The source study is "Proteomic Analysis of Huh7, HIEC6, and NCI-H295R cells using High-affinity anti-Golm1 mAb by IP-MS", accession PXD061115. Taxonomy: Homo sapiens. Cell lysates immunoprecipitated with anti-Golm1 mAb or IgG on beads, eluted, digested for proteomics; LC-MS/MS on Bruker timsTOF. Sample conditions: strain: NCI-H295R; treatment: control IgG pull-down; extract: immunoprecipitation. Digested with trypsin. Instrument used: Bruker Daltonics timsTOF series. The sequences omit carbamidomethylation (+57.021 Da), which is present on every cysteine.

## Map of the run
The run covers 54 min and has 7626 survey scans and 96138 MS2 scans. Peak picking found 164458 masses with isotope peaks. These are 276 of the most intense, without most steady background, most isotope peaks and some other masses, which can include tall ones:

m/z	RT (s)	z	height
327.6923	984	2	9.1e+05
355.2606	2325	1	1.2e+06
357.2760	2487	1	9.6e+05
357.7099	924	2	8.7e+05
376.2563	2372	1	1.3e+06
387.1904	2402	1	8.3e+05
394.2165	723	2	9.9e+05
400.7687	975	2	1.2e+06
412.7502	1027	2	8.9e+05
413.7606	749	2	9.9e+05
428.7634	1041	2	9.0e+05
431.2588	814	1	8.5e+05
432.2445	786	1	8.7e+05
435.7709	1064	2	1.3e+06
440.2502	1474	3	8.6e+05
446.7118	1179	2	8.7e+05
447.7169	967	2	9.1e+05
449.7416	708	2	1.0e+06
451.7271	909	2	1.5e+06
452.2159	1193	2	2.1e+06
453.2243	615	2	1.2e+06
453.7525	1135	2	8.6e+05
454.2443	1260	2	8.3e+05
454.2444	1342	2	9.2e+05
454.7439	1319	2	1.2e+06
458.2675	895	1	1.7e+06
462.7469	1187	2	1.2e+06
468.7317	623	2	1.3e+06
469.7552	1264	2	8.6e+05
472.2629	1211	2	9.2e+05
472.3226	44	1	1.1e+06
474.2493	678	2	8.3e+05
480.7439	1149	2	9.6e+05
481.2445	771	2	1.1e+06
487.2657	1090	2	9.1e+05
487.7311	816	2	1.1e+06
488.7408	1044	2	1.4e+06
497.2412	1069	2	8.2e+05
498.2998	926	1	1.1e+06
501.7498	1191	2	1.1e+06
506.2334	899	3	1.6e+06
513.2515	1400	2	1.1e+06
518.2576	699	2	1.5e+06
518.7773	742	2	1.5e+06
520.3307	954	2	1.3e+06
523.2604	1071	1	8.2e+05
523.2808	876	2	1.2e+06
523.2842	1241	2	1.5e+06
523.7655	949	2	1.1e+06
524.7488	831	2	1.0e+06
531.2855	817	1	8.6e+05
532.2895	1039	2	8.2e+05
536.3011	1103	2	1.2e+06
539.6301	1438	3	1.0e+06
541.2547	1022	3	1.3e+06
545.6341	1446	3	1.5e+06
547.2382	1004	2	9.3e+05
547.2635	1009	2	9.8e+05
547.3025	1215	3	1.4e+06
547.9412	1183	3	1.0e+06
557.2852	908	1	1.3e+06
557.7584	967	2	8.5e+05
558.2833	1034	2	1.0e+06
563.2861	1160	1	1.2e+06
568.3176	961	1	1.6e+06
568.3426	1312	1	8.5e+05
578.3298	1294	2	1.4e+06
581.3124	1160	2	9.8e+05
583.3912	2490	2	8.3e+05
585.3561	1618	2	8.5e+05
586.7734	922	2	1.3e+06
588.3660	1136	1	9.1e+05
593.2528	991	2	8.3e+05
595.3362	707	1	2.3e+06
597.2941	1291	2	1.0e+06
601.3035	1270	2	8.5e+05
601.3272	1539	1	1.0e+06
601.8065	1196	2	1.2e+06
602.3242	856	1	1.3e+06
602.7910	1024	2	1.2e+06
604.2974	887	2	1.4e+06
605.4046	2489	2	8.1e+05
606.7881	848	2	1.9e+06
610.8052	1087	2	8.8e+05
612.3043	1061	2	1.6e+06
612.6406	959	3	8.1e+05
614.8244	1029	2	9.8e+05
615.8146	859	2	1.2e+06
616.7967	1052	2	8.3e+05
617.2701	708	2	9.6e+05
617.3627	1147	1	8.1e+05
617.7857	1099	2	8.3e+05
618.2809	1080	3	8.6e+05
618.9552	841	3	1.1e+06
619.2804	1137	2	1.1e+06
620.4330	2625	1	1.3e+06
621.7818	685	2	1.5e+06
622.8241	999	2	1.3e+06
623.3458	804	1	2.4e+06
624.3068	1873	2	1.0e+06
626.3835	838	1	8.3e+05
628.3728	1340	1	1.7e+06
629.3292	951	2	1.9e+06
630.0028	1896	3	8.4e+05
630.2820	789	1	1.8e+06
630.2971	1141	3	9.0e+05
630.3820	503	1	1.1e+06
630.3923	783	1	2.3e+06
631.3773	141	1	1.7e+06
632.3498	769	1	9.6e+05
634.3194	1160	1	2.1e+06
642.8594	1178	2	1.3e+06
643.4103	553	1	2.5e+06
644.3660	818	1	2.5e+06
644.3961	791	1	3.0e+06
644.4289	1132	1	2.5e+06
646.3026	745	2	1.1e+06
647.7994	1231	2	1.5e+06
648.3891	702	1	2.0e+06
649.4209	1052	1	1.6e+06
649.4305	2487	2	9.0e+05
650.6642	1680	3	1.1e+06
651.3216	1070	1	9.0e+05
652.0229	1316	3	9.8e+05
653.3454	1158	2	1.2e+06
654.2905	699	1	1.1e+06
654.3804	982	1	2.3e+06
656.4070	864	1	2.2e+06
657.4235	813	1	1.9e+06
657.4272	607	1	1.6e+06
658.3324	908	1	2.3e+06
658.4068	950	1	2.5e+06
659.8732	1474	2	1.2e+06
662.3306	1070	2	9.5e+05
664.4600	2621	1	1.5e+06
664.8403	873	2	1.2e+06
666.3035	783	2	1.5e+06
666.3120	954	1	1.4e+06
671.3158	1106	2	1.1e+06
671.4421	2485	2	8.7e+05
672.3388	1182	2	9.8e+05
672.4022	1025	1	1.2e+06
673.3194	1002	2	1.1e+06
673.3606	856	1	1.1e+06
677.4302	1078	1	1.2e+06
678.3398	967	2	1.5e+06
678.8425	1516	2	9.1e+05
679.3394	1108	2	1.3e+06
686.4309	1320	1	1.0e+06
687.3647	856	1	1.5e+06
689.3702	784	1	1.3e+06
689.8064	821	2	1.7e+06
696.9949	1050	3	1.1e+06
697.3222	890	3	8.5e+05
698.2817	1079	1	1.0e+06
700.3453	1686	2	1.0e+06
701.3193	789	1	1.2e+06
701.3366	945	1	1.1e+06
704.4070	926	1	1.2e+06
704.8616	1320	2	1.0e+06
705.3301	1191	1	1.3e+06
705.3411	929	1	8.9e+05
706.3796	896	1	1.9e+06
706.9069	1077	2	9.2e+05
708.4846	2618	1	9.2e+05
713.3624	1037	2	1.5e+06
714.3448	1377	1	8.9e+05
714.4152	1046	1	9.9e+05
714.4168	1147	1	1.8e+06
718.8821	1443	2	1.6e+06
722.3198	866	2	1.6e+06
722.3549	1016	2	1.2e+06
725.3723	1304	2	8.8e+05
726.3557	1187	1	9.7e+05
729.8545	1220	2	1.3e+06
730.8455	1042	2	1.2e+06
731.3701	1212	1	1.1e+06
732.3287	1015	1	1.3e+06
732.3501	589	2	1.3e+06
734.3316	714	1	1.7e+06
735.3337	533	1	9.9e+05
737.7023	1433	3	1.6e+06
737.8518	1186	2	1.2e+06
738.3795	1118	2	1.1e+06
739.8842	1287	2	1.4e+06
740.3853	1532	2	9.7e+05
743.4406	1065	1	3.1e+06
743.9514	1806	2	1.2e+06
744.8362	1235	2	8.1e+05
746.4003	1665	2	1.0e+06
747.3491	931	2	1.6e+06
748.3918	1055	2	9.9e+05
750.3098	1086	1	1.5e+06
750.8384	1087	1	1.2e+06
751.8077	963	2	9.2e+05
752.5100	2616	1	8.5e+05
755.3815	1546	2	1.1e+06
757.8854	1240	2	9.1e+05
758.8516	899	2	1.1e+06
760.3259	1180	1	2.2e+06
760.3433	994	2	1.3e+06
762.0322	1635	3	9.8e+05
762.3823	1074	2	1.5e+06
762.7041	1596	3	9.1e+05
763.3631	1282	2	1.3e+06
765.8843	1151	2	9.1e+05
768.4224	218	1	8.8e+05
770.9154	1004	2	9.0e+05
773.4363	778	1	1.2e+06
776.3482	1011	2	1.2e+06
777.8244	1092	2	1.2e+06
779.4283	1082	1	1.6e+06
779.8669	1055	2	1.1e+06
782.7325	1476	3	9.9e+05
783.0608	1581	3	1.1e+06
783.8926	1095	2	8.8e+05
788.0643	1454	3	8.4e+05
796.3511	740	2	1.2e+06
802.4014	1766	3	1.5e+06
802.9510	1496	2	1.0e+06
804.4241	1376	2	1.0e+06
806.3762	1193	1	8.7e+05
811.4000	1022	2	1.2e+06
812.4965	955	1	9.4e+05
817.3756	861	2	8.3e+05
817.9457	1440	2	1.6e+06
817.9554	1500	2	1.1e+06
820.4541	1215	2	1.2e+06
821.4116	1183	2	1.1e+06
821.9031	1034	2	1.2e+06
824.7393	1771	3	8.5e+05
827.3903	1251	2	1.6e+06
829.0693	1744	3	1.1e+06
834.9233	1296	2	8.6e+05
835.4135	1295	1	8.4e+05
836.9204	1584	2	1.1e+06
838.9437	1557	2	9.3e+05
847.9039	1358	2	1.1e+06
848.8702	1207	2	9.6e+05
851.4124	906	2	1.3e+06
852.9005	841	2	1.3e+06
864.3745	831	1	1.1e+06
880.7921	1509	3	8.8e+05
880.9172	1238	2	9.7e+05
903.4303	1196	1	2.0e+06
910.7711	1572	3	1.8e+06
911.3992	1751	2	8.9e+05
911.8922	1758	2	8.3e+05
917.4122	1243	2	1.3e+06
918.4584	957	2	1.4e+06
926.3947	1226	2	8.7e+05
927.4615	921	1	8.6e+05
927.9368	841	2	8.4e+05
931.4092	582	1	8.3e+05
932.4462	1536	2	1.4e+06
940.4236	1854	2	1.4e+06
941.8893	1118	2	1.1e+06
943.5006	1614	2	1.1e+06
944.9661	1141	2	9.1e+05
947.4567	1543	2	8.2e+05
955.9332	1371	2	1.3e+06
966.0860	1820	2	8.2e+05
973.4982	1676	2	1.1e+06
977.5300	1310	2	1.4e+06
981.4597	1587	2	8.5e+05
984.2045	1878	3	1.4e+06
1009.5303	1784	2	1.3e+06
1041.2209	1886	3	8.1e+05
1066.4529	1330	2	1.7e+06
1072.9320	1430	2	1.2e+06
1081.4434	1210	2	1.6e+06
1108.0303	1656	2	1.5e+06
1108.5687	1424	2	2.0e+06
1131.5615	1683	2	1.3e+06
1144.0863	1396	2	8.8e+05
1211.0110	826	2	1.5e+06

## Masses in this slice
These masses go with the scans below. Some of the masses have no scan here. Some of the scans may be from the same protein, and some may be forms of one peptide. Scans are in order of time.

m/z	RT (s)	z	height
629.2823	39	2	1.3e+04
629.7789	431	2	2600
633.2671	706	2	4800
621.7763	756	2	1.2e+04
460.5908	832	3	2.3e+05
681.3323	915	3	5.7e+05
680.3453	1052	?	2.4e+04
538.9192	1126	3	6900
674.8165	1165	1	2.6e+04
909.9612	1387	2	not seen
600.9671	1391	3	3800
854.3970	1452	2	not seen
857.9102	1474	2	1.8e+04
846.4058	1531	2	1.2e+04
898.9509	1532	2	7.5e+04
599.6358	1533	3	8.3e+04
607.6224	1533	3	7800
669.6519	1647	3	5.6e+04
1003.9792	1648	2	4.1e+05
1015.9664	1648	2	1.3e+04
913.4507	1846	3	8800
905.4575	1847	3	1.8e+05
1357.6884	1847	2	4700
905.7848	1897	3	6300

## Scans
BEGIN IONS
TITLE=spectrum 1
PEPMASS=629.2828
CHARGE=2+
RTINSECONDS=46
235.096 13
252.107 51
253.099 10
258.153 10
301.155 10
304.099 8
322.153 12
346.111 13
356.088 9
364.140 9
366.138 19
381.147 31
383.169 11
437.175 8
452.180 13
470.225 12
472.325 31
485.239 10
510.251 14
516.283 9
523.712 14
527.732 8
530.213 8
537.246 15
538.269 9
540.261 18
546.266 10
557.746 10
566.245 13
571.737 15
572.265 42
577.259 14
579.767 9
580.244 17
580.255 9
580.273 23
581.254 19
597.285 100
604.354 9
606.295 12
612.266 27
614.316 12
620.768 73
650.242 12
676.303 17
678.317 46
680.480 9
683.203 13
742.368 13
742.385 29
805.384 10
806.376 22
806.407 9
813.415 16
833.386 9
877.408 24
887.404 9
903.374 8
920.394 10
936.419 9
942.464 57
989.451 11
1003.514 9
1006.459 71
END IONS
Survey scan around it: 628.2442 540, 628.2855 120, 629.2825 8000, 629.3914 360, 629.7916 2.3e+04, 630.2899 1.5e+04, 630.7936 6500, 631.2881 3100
Fragment ions: y2 = 322.153, y3 = 437.175, y5 = 678.317, y6 = 806.376, y7 = 877.408, y8 = 1006.459, y9++ = 572.265, b2 = 252.107, b3 = 381.147, b4 = 452.180, b5 = 580.244, b8 = 936.419, y2-CH4SO = 258.153, y7-CH4SO = 813.415, y8-CH4SO = 942.464, y8-NH3 = 989.451, y9-CH4SO++ = 540.261, b6-NH3 = 676.303, prec-CH4SO++ = 597.285, prec-NH3++ = 620.768
Sequence: NHEAQIQDM[+15.9949]R - confident, 99%
Source protein: Myosin-10 (MYH10, P35580)

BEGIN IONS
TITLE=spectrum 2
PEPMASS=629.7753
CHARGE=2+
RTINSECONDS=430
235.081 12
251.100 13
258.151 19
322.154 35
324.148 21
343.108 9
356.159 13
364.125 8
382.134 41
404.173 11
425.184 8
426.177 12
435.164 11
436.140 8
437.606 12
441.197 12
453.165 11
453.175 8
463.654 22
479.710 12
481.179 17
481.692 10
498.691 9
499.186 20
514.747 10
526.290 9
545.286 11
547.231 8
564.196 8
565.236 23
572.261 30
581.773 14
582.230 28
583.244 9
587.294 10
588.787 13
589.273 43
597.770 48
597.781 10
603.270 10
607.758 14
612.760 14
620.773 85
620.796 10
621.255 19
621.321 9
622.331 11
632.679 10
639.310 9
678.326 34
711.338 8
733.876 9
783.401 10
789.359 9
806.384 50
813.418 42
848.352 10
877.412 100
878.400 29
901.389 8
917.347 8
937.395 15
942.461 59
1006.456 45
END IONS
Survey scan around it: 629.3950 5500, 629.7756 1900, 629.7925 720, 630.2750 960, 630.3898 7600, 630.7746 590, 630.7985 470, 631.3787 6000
Against scan 1, the neutral mass is about 0.99 Da heavier. The peaks in common include that scan's y2, y5, y6, y7, y8 and y9++. Shifted by that mass: scan 1's b3 to 382.134, b4 to 453.175, b8 to 937.395.
Fragment ions: y2 = 322.154, y4 = 565.236, y5 = 678.326, y6 = 806.384, y7 = 877.412, y8 = 1006.456, y9++ = 572.261, b3 = 382.134, b4 = 453.175, b8 = 937.395, y4-H2O = 547.231, y6-NH3 = 789.359, y7-CH4SO = 813.418, y8-CH4SO = 942.461, b2-H2O = 235.081, b3-H2O = 364.125, b4-H2O = 435.164, b4-NH3 = 436.140, b5-NH3 = 564.196, prec-H2O++ = 620.773, prec-NH3++ = 621.255
Sequence: N[+0.9840]HEAQIQDM[+15.9949]R - confident, 99%
Source protein: Myosin-10 (MYH10, P35580)

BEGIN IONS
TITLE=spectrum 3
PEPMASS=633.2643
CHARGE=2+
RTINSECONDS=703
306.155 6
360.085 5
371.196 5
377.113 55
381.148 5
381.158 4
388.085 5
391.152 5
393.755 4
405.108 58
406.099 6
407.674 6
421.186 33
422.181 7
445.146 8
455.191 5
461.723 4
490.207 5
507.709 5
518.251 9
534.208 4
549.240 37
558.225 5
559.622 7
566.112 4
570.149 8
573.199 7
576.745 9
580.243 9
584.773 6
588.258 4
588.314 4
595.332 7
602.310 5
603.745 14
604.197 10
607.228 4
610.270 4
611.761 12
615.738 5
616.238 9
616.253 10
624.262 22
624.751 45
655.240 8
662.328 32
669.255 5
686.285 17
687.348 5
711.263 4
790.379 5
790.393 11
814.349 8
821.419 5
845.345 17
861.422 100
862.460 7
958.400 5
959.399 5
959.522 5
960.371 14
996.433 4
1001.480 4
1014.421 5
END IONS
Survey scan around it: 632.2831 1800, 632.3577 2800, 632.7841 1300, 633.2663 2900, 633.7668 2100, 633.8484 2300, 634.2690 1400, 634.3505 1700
Fragment ions: y2 = 306.155, y3 = 421.186, y4 = 549.240, y5 = 662.328, y6 = 790.393, y7 = 861.422, y8 = 1014.421, y8++ = 507.709, b3 = 405.108, b5 = 604.197, b7 = 845.345, b8 = 960.371, b3-NH3 = 388.085, a3 = 377.113, prec-H2O++ = 624.262, prec-NH3++ = 624.751
Sequence: NHEAQIQDMR and an aluminium ion in place of three protons (+23.958 Da), position not fixed by the fragments - probable, 90%
Source protein: Myosin-10 (MYH10, P35580)

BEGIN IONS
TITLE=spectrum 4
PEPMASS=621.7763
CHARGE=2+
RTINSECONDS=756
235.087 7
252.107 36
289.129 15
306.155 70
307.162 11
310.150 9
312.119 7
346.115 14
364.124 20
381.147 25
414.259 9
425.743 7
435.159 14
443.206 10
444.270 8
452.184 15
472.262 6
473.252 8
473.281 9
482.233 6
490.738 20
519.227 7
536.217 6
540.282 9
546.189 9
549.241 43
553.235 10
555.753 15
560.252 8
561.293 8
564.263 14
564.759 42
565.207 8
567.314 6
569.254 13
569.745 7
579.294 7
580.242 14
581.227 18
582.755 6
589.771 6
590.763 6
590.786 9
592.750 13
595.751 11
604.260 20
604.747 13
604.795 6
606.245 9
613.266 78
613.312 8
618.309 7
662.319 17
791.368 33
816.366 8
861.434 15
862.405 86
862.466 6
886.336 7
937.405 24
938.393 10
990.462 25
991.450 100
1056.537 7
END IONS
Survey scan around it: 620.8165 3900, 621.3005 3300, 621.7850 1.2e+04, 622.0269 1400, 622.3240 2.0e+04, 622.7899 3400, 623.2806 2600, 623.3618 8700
Compared with scan 2, the neutral mass is about 16.00 Da lighter. Shared peaks include scan 2's b8. Shifted by that mass: scan 2's y2 to 306.155, y4 to 549.241, y5 to 662.319.
Fragment ions: y2 = 306.155, y4 = 549.241, y5 = 662.319, y6 = 791.368, y7 = 862.405, y8 = 991.450, y9++ = 564.759, b2 = 252.107, b3 = 381.147, b4 = 452.184, b5 = 581.227, b8 = 937.405, y2-NH3 = 289.129, y9-H2O++ = 555.753, b2-NH3 = 235.087, b3-NH3 = 364.124, b4-NH3 = 435.159, a5 = 553.235, prec-NH3++ = 613.266
Sequence: NHEAQ[+0.9840]IQDMR - confident, 99%
Source protein: Myosin-10 (MYH10, P35580)

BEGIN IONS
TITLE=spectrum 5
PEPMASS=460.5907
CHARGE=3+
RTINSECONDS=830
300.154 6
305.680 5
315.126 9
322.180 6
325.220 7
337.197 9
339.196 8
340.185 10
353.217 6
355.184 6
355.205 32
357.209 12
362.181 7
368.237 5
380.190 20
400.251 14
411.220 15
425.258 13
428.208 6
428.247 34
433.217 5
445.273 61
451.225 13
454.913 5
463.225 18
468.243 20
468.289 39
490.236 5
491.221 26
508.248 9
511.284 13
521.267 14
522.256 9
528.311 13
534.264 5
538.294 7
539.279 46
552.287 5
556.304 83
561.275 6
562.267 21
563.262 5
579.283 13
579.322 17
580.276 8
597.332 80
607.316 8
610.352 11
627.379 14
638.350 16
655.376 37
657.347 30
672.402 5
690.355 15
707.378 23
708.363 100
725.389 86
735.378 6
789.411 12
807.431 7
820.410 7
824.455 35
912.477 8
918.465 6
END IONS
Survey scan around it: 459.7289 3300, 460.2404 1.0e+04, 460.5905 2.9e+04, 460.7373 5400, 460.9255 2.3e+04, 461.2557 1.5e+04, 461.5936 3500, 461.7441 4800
Fragment ions: y3 = 355.205, y4 = 468.289, y5 = 597.332, y6 = 725.389, y7 = 824.455, b3 = 357.209, b4 = 428.247, b5 = 556.304, b6 = 655.376, b8 = 912.477, y3-H2O = 337.197, y5-H2O = 579.322, y6-H2O = 707.378, y6-NH3 = 708.363, y7-NH3 = 807.431, y8-NH3++ = 468.243, y10-NH3++ = 561.275, b3-H2O = 339.196, b3-NH3 = 340.185, b4-NH3 = 411.220, b5-H2O = 538.294, b5-NH3 = 539.279, b6-NH3 = 638.350, a4 = 400.251, a5 = 528.311, a6 = 627.379, prec-NH3+++ = 454.913, internal LDA = 300.154, internal DAQ = 315.126, internal ELH-H2O = 362.181, internal ELH = 380.190, internal LDAQ = 428.208, internal ELHA = 451.225, internal QELH = 508.248
Sequence: KLDAQVQELHAK - confident, 99%
Source protein: Myosin-10 (MYH10, P35580)

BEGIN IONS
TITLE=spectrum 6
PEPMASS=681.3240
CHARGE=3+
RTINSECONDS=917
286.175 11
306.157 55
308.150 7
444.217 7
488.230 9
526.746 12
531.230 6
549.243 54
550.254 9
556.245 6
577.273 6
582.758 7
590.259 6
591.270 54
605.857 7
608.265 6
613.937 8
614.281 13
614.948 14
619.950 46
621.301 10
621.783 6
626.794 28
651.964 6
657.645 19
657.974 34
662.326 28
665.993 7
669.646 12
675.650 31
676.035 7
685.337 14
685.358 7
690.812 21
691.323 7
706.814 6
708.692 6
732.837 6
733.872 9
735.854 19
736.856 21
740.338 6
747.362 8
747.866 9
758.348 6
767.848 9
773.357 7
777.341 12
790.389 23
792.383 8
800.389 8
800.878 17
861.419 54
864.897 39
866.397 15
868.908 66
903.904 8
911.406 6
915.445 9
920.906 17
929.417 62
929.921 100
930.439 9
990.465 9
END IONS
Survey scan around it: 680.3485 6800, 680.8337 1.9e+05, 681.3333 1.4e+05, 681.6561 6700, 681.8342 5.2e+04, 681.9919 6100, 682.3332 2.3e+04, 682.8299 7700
Against scan 3, the neutral mass is about 776.44 Da heavier. Shared peaks include scan 3's y2, y4, y5, y6 and y7.
Fragment ions: y2 = 306.157, y4 = 549.243, y5 = 662.326, y6 = 790.389, y7 = 861.419, y8 = 990.465, y11++ = 685.337, y12++ = 735.854, y13++ = 800.389, y14++ = 864.897, y15++ = 929.417, y15+++ = 619.950, y16+++ = 657.645, b8 = 915.445, b9++ = 526.746, b10++ = 591.270, b11++ = 626.794, b12++ = 690.812, b13++ = 747.362, b15++ = 868.908, y4-H2O = 531.230, y6-NH3 = 773.357, y15-NH3++ = 920.906, b10-NH3++ = 582.758, a3 = 286.175, prec-NH3+++ = 675.650, internal EETK = 488.230, y16+++ M+1 = 657.974, b13++ M+1 = 747.866, y15++ M+1 = 929.921
Sequence: ALEEETKNHEAQIQDMR - confident, 99%
Source protein: Myosin-10 (MYH10, P35580)

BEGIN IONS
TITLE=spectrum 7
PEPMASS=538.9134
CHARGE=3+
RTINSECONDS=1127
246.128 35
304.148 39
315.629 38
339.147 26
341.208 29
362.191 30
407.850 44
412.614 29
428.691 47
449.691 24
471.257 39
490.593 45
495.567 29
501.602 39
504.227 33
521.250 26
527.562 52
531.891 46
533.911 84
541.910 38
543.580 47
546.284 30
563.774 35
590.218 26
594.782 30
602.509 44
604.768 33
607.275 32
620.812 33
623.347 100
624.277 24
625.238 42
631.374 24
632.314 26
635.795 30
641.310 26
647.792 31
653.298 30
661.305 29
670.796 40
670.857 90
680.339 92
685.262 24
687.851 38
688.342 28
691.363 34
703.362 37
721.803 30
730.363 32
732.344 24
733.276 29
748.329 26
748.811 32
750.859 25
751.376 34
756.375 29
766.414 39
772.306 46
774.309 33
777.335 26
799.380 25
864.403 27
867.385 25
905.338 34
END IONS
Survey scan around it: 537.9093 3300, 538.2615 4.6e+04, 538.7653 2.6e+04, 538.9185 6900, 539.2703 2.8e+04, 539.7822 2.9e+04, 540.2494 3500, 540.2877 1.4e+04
Fragment ions: none made
Sequence: no confident match

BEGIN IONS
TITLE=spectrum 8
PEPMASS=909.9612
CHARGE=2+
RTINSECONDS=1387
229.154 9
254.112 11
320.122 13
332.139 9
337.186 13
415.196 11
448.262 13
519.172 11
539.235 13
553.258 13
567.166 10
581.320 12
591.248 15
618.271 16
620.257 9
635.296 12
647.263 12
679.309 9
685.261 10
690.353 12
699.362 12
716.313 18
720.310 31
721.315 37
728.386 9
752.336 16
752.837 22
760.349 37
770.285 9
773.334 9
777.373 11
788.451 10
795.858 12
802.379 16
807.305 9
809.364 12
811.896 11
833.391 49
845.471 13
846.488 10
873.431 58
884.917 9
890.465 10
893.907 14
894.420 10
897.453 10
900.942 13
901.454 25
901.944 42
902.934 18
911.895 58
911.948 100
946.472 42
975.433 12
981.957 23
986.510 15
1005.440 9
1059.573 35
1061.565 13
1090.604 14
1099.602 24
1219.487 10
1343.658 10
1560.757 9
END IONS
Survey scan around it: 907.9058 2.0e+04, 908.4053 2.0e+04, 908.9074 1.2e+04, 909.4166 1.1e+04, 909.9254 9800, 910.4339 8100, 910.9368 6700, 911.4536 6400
Fragment ions: y6 = 720.310, y7 = 833.391, y8 = 946.472, y9 = 1059.573, b5 = 647.263, b6 = 760.349, b7 = 873.431, b8 = 986.510, b9 = 1099.602, b11 = 1343.658, prec-H2O++ = 900.942, prec-NH3++ = 901.454, internal MEEE = 519.172
Sequence: KMEEEILLLEDQNSK - probable, 90%
Source protein: Myosin-10 (MYH10, P35580)

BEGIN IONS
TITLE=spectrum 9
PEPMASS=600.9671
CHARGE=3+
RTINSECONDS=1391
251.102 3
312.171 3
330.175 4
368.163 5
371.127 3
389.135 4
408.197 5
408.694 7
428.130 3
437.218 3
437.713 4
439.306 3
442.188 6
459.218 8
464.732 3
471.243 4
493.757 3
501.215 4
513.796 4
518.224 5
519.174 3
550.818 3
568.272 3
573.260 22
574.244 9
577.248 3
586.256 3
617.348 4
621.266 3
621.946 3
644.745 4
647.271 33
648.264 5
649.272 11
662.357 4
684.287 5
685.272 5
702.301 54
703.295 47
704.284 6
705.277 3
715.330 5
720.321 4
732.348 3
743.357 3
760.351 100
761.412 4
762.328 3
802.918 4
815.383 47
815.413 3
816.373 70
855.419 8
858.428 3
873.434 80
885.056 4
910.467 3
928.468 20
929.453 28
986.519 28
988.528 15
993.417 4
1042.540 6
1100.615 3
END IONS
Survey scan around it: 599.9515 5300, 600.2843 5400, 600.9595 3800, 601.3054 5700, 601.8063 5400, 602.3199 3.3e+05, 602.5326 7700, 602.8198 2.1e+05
Compared with scan 8, the neutral mass is about 18.03 Da lighter. Shared peaks include scan 8's b5, b6, b7 and b8.
Fragment ions: y5 = 573.260, y6 = 702.301, y7 = 815.383, y7++ = 408.197, y8 = 928.468, y8++ = 464.732, b4 = 518.224, b5 = 647.271, b6 = 760.351, b7 = 873.434, b7++ = 437.218, b8 = 986.519, b8++ = 493.757, y3-H2O = 330.175, y4-NH3 = 459.218, y6-H2O = 684.287, y6-NH3 = 685.272, y8-H2O = 910.467, b4-NH3++ = 251.102, b7-H2O = 855.419, internal EEEI = 501.215, internal MEEE = 519.174
Sequence: KMEEEILLLED[-18.0106]QNSK - possible, 60%; else KMEEEILLLEDQNS[-18.0106]K - unlikely, 20%; else KMEEEILLLE[-18.0106]DQNSK - unlikely, 5%
Too few site-determining ions to place the modification firmly.
Source protein: Myosin-10 (MYH10, P35580)

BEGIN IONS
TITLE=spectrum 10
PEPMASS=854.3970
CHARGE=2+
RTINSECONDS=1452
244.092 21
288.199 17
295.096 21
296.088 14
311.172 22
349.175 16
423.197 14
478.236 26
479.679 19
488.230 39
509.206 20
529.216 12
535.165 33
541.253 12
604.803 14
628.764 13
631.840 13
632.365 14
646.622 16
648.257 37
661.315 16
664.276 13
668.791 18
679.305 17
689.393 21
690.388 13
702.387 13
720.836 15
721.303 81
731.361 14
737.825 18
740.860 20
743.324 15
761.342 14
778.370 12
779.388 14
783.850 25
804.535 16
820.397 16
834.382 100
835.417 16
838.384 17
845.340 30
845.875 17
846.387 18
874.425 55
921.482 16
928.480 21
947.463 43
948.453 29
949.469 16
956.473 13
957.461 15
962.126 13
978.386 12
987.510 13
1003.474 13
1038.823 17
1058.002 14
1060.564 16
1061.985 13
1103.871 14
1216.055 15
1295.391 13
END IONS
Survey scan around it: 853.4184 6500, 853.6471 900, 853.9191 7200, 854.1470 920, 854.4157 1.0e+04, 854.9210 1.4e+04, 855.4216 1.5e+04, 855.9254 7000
Fragment ions: y3 = 349.175, y6 = 721.303, y7 = 834.382, y8 = 947.463, y9 = 1060.564, b4 = 535.165, b5 = 648.257, b6 = 761.342, b7 = 874.425, b8 = 987.510, b6-H2O = 743.324
Sequence: M[+15.9949]EEEILLLEDQN[+0.9840]SK - unlikely, 30%; else another sequence or form - likely, 70%
Source protein: Myosin-10 (MYH10, P35580), if the peptide is right

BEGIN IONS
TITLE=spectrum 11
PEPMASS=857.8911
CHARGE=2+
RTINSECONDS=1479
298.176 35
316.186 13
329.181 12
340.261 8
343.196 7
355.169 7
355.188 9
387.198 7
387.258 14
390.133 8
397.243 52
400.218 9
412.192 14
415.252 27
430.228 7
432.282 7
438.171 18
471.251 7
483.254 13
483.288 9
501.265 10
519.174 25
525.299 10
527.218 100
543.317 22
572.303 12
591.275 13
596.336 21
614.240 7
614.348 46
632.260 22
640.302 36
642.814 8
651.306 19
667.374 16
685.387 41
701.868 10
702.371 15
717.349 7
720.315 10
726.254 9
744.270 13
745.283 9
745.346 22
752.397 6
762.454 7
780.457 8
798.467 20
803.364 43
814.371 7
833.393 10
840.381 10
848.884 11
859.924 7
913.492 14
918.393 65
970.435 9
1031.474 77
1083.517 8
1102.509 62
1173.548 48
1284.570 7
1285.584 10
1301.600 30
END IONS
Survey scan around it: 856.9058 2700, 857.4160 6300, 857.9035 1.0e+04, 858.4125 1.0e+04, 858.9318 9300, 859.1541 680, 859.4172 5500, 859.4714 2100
Fragment ions: y5 = 591.275, y6 = 744.270, y8 = 970.435, y9 = 1083.517, b3 = 390.133, b4 = 519.174, b5 = 632.260, b6 = 745.346, y6-H2O = 726.254, b5-H2O = 614.240, a6 = 717.349, prec-H2O++ = 848.884
Sequence: MEEEILLLEDQNSK plus an aluminium ion in place of three protons (+23.958 Da), site not determined - possible, 40%; else another sequence or form - possible, 60%
Source protein: Myosin-10 (MYH10, P35580), if the peptide is right

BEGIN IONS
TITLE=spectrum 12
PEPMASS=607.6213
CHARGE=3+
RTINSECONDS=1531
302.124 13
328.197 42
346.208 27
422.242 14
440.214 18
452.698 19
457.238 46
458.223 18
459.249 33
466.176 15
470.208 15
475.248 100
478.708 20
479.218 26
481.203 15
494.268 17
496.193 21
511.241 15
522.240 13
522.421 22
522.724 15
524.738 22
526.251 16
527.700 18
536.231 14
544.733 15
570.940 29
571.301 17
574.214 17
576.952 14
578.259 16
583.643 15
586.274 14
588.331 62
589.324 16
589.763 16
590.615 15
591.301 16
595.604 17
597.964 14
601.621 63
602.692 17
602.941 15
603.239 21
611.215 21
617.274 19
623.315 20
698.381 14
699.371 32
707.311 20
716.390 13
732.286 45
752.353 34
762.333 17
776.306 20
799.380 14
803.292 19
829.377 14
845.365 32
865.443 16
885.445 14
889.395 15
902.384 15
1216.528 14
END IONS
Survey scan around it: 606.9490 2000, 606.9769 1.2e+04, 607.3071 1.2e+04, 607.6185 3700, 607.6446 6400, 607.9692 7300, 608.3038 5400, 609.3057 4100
Fragment ions: y3 = 346.208, y4 = 475.248, y5 = 588.331, y6 = 716.390, y8++ = 478.708, b5 = 494.268, b6 = 623.315, b7 = 752.353, b8 = 865.443, b11++ = 617.274, y3-H2O = 328.197, y4-H2O = 457.238, y4-NH3 = 458.223, y5-NH3 = 571.301, y6-H2O = 698.381, y6-NH3 = 699.371, y8-NH3++ = 470.208, y9-H2O++ = 526.251, b15-NH3++ = 829.377, prec-H2O+++ = 601.621
Sequence: HATALEELSEQLEQAK, carrying an aluminium ion in place of three protons (+23.958 Da) at an undetermined site - probable, 90%
Source protein: Myosin-10 (MYH10, P35580)

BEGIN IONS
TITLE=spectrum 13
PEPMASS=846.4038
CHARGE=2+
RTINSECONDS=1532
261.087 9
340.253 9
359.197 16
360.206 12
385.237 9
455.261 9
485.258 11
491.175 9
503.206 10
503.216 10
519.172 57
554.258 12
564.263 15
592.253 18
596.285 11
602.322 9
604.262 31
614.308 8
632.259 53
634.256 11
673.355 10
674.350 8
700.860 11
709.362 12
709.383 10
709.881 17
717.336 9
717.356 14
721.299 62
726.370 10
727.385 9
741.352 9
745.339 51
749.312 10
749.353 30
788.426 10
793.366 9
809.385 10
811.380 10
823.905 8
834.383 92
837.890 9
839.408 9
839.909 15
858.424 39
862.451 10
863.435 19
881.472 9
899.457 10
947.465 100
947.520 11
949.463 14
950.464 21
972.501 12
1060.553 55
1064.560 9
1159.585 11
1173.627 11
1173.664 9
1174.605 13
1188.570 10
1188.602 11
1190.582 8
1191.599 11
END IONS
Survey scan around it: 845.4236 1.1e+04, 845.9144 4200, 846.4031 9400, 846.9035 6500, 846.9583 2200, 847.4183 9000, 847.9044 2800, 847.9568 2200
Fragment ions: y5 = 592.253, y6 = 721.299, y7 = 834.383, y8 = 947.465, y9 = 1060.553, y10 = 1173.627, b2 = 261.087, b4 = 519.172, b5 = 632.259, b6 = 745.339, b7 = 858.424, a4 = 491.175, a5 = 604.262, prec-NH3++ = 837.890, internal EEIL = 485.258
Sequence: MEEEILLLEDQN[+0.9840]SK - possible, 60%; else MEEEILLLEDQ[+0.9840]NSK - unlikely, 35%
Too few site-determining ions to place the modification firmly.
Source protein: Myosin-10 (MYH10, P35580)

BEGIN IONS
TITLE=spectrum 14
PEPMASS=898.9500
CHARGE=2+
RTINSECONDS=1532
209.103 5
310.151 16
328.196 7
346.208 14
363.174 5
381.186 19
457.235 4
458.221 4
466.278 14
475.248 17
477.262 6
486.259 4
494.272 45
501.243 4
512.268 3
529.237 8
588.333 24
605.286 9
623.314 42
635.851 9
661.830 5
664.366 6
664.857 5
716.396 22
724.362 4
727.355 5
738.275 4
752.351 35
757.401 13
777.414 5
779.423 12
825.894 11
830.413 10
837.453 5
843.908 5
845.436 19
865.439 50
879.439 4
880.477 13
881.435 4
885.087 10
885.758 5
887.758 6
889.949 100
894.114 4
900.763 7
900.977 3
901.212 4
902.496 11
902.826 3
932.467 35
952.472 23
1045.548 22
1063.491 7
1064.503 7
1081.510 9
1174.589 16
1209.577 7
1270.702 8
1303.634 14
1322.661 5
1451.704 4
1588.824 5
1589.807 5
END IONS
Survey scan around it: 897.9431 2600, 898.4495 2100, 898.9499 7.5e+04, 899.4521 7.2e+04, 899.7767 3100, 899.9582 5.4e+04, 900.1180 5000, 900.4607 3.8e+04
Compared with scan 12, this peptide measures about 23.96 Da lighter. Shared peaks include that scan's b5, b6, b7, b8, y3, y4, y5 and y6. Shifted by that mass, divided by the ion's charge: scan 12's b11++ to 605.286.
Fragment ions: y3 = 346.208, y4 = 475.248, y5 = 588.333, y6 = 716.396, y7 = 845.436, y8 = 932.467, y9 = 1045.548, y10 = 1174.589, y11 = 1303.634, y15++ = 830.413, b2 = 209.103, b3 = 310.151, b4 = 381.186, b5 = 494.272, b6 = 623.314, b7 = 752.351, b8 = 865.439, b9 = 952.472, b10 = 1081.510, b11 = 1209.577, b11++ = 605.286, b12 = 1322.661, b12++ = 661.830, b13 = 1451.704, b15++ = 825.894, y3-H2O = 328.196, y4-H2O = 457.235, y4-NH3 = 458.221, b4-H2O = 363.174, b10-H2O = 1063.491, a5 = 466.278, a7 = 724.362, prec-H2O++ = 889.949, b10-H2O M+1 = 1064.503
Sequence: HATALEELSEQLEQAK - confident, 99%
Source protein: Myosin-10 (MYH10, P35580)

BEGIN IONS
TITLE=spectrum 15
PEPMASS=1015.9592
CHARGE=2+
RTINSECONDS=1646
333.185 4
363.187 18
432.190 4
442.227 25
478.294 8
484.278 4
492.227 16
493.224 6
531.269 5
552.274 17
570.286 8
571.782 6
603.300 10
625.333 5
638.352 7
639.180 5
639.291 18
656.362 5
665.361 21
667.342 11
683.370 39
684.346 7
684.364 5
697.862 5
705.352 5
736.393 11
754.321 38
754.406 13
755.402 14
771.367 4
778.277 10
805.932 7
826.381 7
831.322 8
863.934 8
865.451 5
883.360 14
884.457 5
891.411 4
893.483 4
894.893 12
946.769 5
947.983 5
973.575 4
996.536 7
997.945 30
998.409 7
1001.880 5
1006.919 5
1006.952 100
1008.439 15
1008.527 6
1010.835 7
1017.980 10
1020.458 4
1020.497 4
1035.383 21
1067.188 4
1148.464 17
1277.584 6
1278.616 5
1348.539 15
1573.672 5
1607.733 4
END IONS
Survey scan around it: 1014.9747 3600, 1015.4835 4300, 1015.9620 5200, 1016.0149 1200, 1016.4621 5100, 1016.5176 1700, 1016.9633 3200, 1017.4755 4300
Fragment ions: y3 = 363.187, y4 = 492.227, y5 = 639.291, y6 = 754.321, y8 = 1035.383, y9 = 1148.464, y11 = 1348.539, y15++ = 894.893, b4 = 442.227, b5 = 570.286, b6 = 683.370, b7 = 754.406, b9 = 996.536, b11 = 1277.584, b5-H2O = 552.274, b6-H2O = 665.361, b7-H2O = 736.393, prec-H2O++ = 1006.952
Sequence: ELQAQIAELQEDFESEK + an aluminium ion in place of three protons (+23.958 Da) (site open) - probable, 90%
Source protein: Myosin-10 (MYH10, P35580)

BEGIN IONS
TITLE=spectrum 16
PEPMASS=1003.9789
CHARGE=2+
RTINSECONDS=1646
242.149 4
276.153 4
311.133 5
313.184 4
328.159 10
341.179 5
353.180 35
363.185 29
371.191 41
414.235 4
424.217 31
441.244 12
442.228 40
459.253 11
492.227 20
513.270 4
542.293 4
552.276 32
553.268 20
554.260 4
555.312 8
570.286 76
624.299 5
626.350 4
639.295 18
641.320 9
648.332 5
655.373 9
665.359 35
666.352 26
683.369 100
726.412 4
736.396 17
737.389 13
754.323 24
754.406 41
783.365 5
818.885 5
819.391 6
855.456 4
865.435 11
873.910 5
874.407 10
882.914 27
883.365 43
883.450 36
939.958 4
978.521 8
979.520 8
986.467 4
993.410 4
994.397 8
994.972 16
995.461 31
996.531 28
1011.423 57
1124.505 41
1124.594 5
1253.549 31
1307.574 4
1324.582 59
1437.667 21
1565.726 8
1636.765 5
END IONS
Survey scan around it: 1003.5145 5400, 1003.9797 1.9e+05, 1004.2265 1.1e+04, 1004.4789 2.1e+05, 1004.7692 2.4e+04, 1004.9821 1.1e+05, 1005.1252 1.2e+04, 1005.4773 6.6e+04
Relative to scan 15, this peptide measures about 23.96 Da lighter. The peaks in common include scan 15's b5, b6, b7, b9, y3, y4, y5 and y6. Shifted by that mass, divided by the ion's charge: that scan's y8 to 1011.423, y9 to 1124.505, y11 to 1324.582, y15++ to 882.914.
Fragment ions: y2 = 276.153, y3 = 363.185, y4 = 492.227, y5 = 639.295, y6 = 754.323, y7 = 883.365, y8 = 1011.423, y9 = 1124.505, y10 = 1253.549, y11 = 1324.582, y12 = 1437.667, y13 = 1565.726, y13++ = 783.365, y14 = 1636.765, y14++ = 818.885, y15++ = 882.914, b3 = 371.191, b4 = 442.228, b5 = 570.286, b6 = 683.369, b7 = 754.406, b8 = 883.450, b9 = 996.531, b10 = 1124.594, y8-H2O = 993.410, y8-NH3 = 994.397, y15-H2O++ = 873.910, y15-NH3++ = 874.407, b3-H2O = 353.180, b4-H2O = 424.217, b5-H2O = 552.276, b6-H2O = 665.359, b7-H2O = 736.396, b8-H2O = 865.435, b9-H2O = 978.521, a4 = 414.235, a5 = 542.293, a6 = 655.373, a7 = 726.412, a8 = 855.456, prec-H2O++ = 994.972, prec-NH3++ = 995.461, internal LQ = 242.149, internal LQA = 313.184, internal QAQ = 328.159, internal LQAQ = 441.244, y14++ M+1 = 819.391, b9-H2O M+1 = 979.520
Sequence: ELQAQIAELQEDFESEK - confident, 99%
Source protein: Myosin-10 (MYH10, P35580)

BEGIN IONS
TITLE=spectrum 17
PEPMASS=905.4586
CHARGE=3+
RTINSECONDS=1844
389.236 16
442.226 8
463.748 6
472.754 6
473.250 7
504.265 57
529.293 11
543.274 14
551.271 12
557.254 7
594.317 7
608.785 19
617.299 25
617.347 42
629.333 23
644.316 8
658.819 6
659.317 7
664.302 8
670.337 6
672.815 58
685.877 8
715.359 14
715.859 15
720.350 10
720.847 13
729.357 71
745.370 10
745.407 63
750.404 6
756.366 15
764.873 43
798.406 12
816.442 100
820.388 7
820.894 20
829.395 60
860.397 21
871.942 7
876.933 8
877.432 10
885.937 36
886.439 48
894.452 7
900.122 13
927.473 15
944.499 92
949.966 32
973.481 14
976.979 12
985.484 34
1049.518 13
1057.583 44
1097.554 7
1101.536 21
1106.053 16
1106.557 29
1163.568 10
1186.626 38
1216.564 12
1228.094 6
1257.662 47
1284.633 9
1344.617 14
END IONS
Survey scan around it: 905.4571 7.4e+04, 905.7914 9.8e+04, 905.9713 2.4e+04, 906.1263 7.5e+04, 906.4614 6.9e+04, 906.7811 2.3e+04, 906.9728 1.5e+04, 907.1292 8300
Fragment ions: y3 = 389.236, y4 = 504.265, y5 = 617.347, y6 = 745.407, y7 = 816.442, y8 = 944.499, y8++ = 472.754, y9 = 1057.583, y9++ = 529.293, y10 = 1186.626, y11 = 1257.662, y11++ = 629.333, y12++ = 685.877, b5 = 543.274, b6 = 644.316, b7 = 745.370, b8 = 860.397, b9 = 973.481, b10 = 1101.536, b10++ = 551.271, b11 = 1216.564, b11++ = 608.785, b12 = 1344.617, b12++ = 672.815, b13++ = 729.357, b14++ = 764.873, b15++ = 829.395, b16++ = 885.937, b17++ = 949.966, b18++ = 985.484, b19++ = 1049.518, b20++ = 1106.053, b21++ = 1163.568, b22++ = 1228.094, b23++ = 1284.633, y8-NH3 = 927.473, y8-H2O++ = 463.748, y14-H2O++ = 798.406, b12-NH3++ = 664.302, b13-H2O++ = 720.350, b13-NH3++ = 720.847, b14-NH3++ = 756.366, b15-H2O++ = 820.388, b16-H2O++ = 876.933, b16-NH3++ = 877.432, b18-NH3++ = 976.979, internal QIAE = 442.226, b16++ M+1 = 886.439, b20++ M+1 = 1106.557
Sequence: KLDGETTDLQDQIAELQAQIDELK - confident, 99%
Source protein: Myosin-10 (MYH10, P35580)

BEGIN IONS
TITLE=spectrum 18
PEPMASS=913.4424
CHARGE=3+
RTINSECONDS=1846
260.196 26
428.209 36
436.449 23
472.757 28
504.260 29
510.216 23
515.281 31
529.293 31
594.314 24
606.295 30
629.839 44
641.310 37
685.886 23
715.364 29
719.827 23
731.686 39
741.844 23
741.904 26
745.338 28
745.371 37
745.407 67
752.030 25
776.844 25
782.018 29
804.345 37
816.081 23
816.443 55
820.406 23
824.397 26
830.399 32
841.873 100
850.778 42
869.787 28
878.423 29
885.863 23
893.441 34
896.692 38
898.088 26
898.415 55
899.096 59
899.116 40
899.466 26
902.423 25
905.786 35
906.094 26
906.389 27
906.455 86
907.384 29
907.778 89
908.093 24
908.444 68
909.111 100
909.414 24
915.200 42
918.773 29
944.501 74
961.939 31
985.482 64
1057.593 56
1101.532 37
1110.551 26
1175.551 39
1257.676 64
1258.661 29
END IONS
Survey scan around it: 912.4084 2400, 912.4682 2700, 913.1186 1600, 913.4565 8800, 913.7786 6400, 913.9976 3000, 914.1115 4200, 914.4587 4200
Fragment ions: none made
Sequence: no peptide assigned

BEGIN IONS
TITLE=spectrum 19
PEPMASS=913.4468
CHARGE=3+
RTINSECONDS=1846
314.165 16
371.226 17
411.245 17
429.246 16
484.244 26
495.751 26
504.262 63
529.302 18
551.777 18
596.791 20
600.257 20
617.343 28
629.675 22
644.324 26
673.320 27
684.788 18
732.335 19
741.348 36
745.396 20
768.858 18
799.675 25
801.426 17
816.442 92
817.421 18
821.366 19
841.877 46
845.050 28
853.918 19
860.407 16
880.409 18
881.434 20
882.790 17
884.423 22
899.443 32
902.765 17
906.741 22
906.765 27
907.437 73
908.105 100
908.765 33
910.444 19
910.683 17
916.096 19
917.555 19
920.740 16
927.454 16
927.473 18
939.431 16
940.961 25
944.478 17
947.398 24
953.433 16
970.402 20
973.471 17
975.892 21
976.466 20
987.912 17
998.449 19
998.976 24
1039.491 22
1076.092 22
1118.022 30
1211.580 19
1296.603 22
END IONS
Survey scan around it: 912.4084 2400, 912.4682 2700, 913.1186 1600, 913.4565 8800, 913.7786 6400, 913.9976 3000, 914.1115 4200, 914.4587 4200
Fragment ions: y4 = 504.262, y5 = 617.343, y6 = 745.396, y7 = 816.442, y8 = 944.478, y9++ = 529.302, b6 = 644.324, b8 = 860.407, b9 = 973.471, b12++ = 684.788, b13++ = 741.348, b20++ = 1118.022, b23++ = 1296.603, y3-H2O = 371.226, y8-NH3 = 927.473, y18-NH3++ = 1039.491, b13-H2O++ = 732.335, b17-NH3++ = 953.433, prec-H2O+++ = 907.437, internal IAE = 314.165
Sequence: KLDGETTDLQDQIAELQAQIDELK with an aluminium ion in place of three protons (+23.958 Da) (unlocalised) - possible, 40%; else another sequence or form - possible, 60%
Source protein: Myosin-10 (MYH10, P35580), if the peptide is right

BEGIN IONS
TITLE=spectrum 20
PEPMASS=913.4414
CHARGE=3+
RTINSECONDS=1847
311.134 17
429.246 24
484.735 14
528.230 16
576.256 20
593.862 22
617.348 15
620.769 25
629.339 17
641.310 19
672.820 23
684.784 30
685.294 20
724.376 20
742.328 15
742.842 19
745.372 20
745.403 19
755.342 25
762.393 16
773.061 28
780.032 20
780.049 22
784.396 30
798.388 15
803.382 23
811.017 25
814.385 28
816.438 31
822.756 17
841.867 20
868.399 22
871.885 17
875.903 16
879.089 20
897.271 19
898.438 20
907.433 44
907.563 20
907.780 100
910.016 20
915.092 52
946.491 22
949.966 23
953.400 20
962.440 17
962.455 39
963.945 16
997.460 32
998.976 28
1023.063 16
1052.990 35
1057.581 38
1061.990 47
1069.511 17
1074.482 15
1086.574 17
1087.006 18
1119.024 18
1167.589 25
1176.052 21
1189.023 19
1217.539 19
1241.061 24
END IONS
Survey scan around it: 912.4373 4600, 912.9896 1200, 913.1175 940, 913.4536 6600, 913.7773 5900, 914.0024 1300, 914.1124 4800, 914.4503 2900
Fragment ions: y5 = 617.348, y6 = 745.403, y7 = 816.438, y9 = 1057.581, y11++ = 629.339, b7 = 745.372, b9 = 997.460, b11++ = 620.769, b12++ = 684.784, b19-NH3++ = 1052.990, prec-H2O+++ = 907.433, prec-NH3+++ = 907.780
Sequence: KLDGETTDLQDQIAELQAQIDELK and an aluminium ion in place of three protons (+23.958 Da), position not fixed by the fragments - possible, 40%; else another sequence or form - possible, 60%
Source protein: Myosin-10 (MYH10, P35580), if the peptide is right

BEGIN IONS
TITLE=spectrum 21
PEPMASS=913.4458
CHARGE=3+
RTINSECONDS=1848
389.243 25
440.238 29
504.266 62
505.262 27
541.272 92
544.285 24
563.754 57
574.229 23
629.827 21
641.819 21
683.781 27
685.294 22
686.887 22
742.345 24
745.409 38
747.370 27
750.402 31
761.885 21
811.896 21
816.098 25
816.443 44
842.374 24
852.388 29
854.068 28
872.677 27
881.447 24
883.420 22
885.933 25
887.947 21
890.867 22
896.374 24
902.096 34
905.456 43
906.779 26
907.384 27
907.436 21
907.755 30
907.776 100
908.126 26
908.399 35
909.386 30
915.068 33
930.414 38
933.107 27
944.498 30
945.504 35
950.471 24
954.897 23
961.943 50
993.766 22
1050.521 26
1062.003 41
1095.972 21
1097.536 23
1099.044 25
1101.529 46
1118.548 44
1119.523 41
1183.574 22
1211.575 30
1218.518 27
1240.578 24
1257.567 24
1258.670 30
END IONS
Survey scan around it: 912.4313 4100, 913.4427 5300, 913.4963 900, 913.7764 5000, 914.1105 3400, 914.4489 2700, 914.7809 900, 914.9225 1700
Fragment ions: y3 = 389.243, y4 = 504.266, y6 = 745.409, y7 = 816.443, y8 = 944.498, y13++ = 761.885, y15++ = 883.420, b10 = 1101.529, b17++ = 961.943, y22-NH3++ = 1240.578, b8-H2O = 842.374, prec-H2O+++ = 907.436, prec-NH3+++ = 907.776, y8 M+1 = 945.504
Sequence: KLDGETTDLQDQIAELQAQIDELK with an aluminium ion in place of three protons (+23.958 Da) (unlocalised) - possible, 40%; else another sequence or form - possible, 60%
Source protein: Myosin-10 (MYH10, P35580), if the peptide is right

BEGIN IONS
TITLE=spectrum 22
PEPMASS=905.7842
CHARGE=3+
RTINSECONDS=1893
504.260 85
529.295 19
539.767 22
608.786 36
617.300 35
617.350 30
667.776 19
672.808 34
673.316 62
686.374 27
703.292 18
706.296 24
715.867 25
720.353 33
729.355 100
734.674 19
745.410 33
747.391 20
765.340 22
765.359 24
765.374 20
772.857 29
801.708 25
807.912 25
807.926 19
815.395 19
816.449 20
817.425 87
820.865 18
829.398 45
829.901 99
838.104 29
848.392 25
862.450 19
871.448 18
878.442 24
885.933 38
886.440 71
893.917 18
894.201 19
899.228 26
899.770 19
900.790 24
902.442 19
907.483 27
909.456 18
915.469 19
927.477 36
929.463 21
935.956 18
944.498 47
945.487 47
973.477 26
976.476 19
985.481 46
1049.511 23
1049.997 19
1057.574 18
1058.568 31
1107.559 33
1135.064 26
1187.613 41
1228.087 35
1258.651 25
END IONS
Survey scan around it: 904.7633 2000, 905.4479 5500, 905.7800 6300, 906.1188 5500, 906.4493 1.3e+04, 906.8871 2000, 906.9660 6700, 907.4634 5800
Compared with scan 17, this peptide measures about 0.98 Da heavier. The peaks in common include that scan's b11++, b12++, b13++, b15++, b16++, b18++, y4 and y5. Shifted by that mass, divided by the ion's charge: scan 17's b19++ to 1049.997, y7 to 817.425, y8 to 945.487, y9 to 1058.568, y10 to 1187.613.
Fragment ions: y4 = 504.260, y5 = 617.350, y7 = 817.425, y8 = 945.487, y9 = 1058.568, y10 = 1187.613, y11 = 1258.651, y12++ = 686.374, y14++ = 807.912, b9 = 973.477, b11++ = 608.786, b12++ = 672.808, b13++ = 729.355, b15++ = 829.398, b16++ = 885.933, b18++ = 985.481, b19++ = 1049.997, y8-H2O = 927.477, b13-H2O++ = 720.353, b18-H2O++ = 976.476, prec-H2O+++ = 899.770, b16++ M+1 = 886.440
Sequence: KLDGETTDLQDQIAELQAQ[+0.9840]IDELK - possible, 55%; else KLDGETTDLQDQIAELQ[+0.9840]AQIDELK - unlikely, 25%; else another sequence or form - unlikely, 20%
Too few site-determining ions to place the modification firmly.
Source protein: Myosin-10 (MYH10, P35580)

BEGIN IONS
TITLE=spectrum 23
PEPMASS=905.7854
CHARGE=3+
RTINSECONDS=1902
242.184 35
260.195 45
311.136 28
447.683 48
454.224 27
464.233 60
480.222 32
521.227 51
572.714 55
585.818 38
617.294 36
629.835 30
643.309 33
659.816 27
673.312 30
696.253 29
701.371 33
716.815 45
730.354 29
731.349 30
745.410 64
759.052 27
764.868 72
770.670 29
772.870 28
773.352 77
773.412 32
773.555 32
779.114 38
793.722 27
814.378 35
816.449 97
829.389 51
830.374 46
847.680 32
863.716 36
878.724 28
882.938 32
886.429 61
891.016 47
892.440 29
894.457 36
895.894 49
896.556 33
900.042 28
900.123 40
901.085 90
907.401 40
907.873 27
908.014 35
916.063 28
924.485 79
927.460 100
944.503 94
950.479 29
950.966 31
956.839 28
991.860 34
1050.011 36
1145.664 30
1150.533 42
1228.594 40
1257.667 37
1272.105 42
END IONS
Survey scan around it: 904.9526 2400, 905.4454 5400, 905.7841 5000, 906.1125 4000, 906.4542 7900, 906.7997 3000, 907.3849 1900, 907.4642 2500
Fragment ions: y2 = 260.195, y6 = 745.410, y7 = 816.449, y8 = 944.503, y11 = 1257.667, b2 = 242.184, b12++ = 673.312, b16++ = 886.429, b17++ = 950.479, b19++ = 1050.011, b22++ = 1228.594, y8-NH3 = 927.460, prec-NH3+++ = 900.123
Sequence: KLDGETTDLQ[+0.9840]DQIAELQAQIDELK - unlikely, 30%; else KLDGETTDLQDQ[+0.9840]IAELQAQIDELK - unlikely, 30%; else another sequence or form - possible, 40%
Too few site-determining ions to place the modification firmly.
Source protein: Myosin-10 (MYH10, P35580), if the peptide is right

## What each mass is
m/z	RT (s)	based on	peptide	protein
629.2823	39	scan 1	NHEAQIQDM[+15.9949]R	MYH10
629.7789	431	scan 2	N[+0.9840]HEAQIQDM[+15.9949]R	MYH10
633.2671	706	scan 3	NHEAQIQDMR, carrying an aluminium ion in place of three protons (+23.958 Da) at an undetermined site	MYH10
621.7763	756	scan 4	NHEAQ[+0.9840]IQDMR	MYH10
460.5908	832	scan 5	KLDAQVQELHAK	MYH10
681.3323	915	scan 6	ALEEETKNHEAQIQDMR	MYH10
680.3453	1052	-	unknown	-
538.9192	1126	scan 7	unknown	-
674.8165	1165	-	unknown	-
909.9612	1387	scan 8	KMEEEILLLEDQNSK	MYH10
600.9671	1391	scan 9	KMEEEILLLED[-18.0106]QNSK (site uncertain)	MYH10
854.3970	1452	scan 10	M[+15.9949]EEEILLLEDQN[+0.9840]SK (only a guess)	MYH10, if the peptide is right
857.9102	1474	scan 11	MEEEILLLEDQNSK with an aluminium ion in place of three protons (+23.958 Da) (unlocalised) (only a guess)	MYH10, if the peptide is right
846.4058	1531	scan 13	MEEEILLLEDQN[+0.9840]SK (site uncertain)	MYH10
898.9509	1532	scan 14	HATALEELSEQLEQAK	MYH10
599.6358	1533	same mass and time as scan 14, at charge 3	HATALEELSEQLEQAK	MYH10
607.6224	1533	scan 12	HATALEELSEQLEQAK + an aluminium ion in place of three protons (+23.958 Da) (site open)	MYH10
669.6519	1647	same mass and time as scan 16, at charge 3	ELQAQIAELQEDFESEK	MYH10
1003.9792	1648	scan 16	ELQAQIAELQEDFESEK	MYH10
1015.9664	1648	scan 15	ELQAQIAELQEDFESEK + an aluminium ion in place of three protons (+23.958 Da) (site open)	MYH10
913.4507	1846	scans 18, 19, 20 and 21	KLDGETTDLQDQIAELQAQIDELK with an aluminium ion in place of three protons (+23.958 Da); the site is not settled (only a guess)	MYH10, if the peptide is right
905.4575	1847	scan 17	KLDGETTDLQDQIAELQAQIDELK	MYH10
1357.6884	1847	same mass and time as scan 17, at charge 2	KLDGETTDLQDQIAELQAQIDELK	MYH10
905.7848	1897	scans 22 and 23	KLDGETTDLQDQIAELQAQ[+0.9840]IDELK (site uncertain)	MYH10

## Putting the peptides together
- Scans 1, 2, 3, 4, 5, 6, 8, 9, 12, 13, 14, 15, 16, 17 and 22: 8 peptides of Myosin-10 (MYH10, P35580). These scans cover residues 982-996, 1059-1082, 1115-1131, 1182-1198, 1201-1216 and 1256-1267 of its 1976 residues. Scans 10, 11, 19, 20, 21 and 23 may belong here too.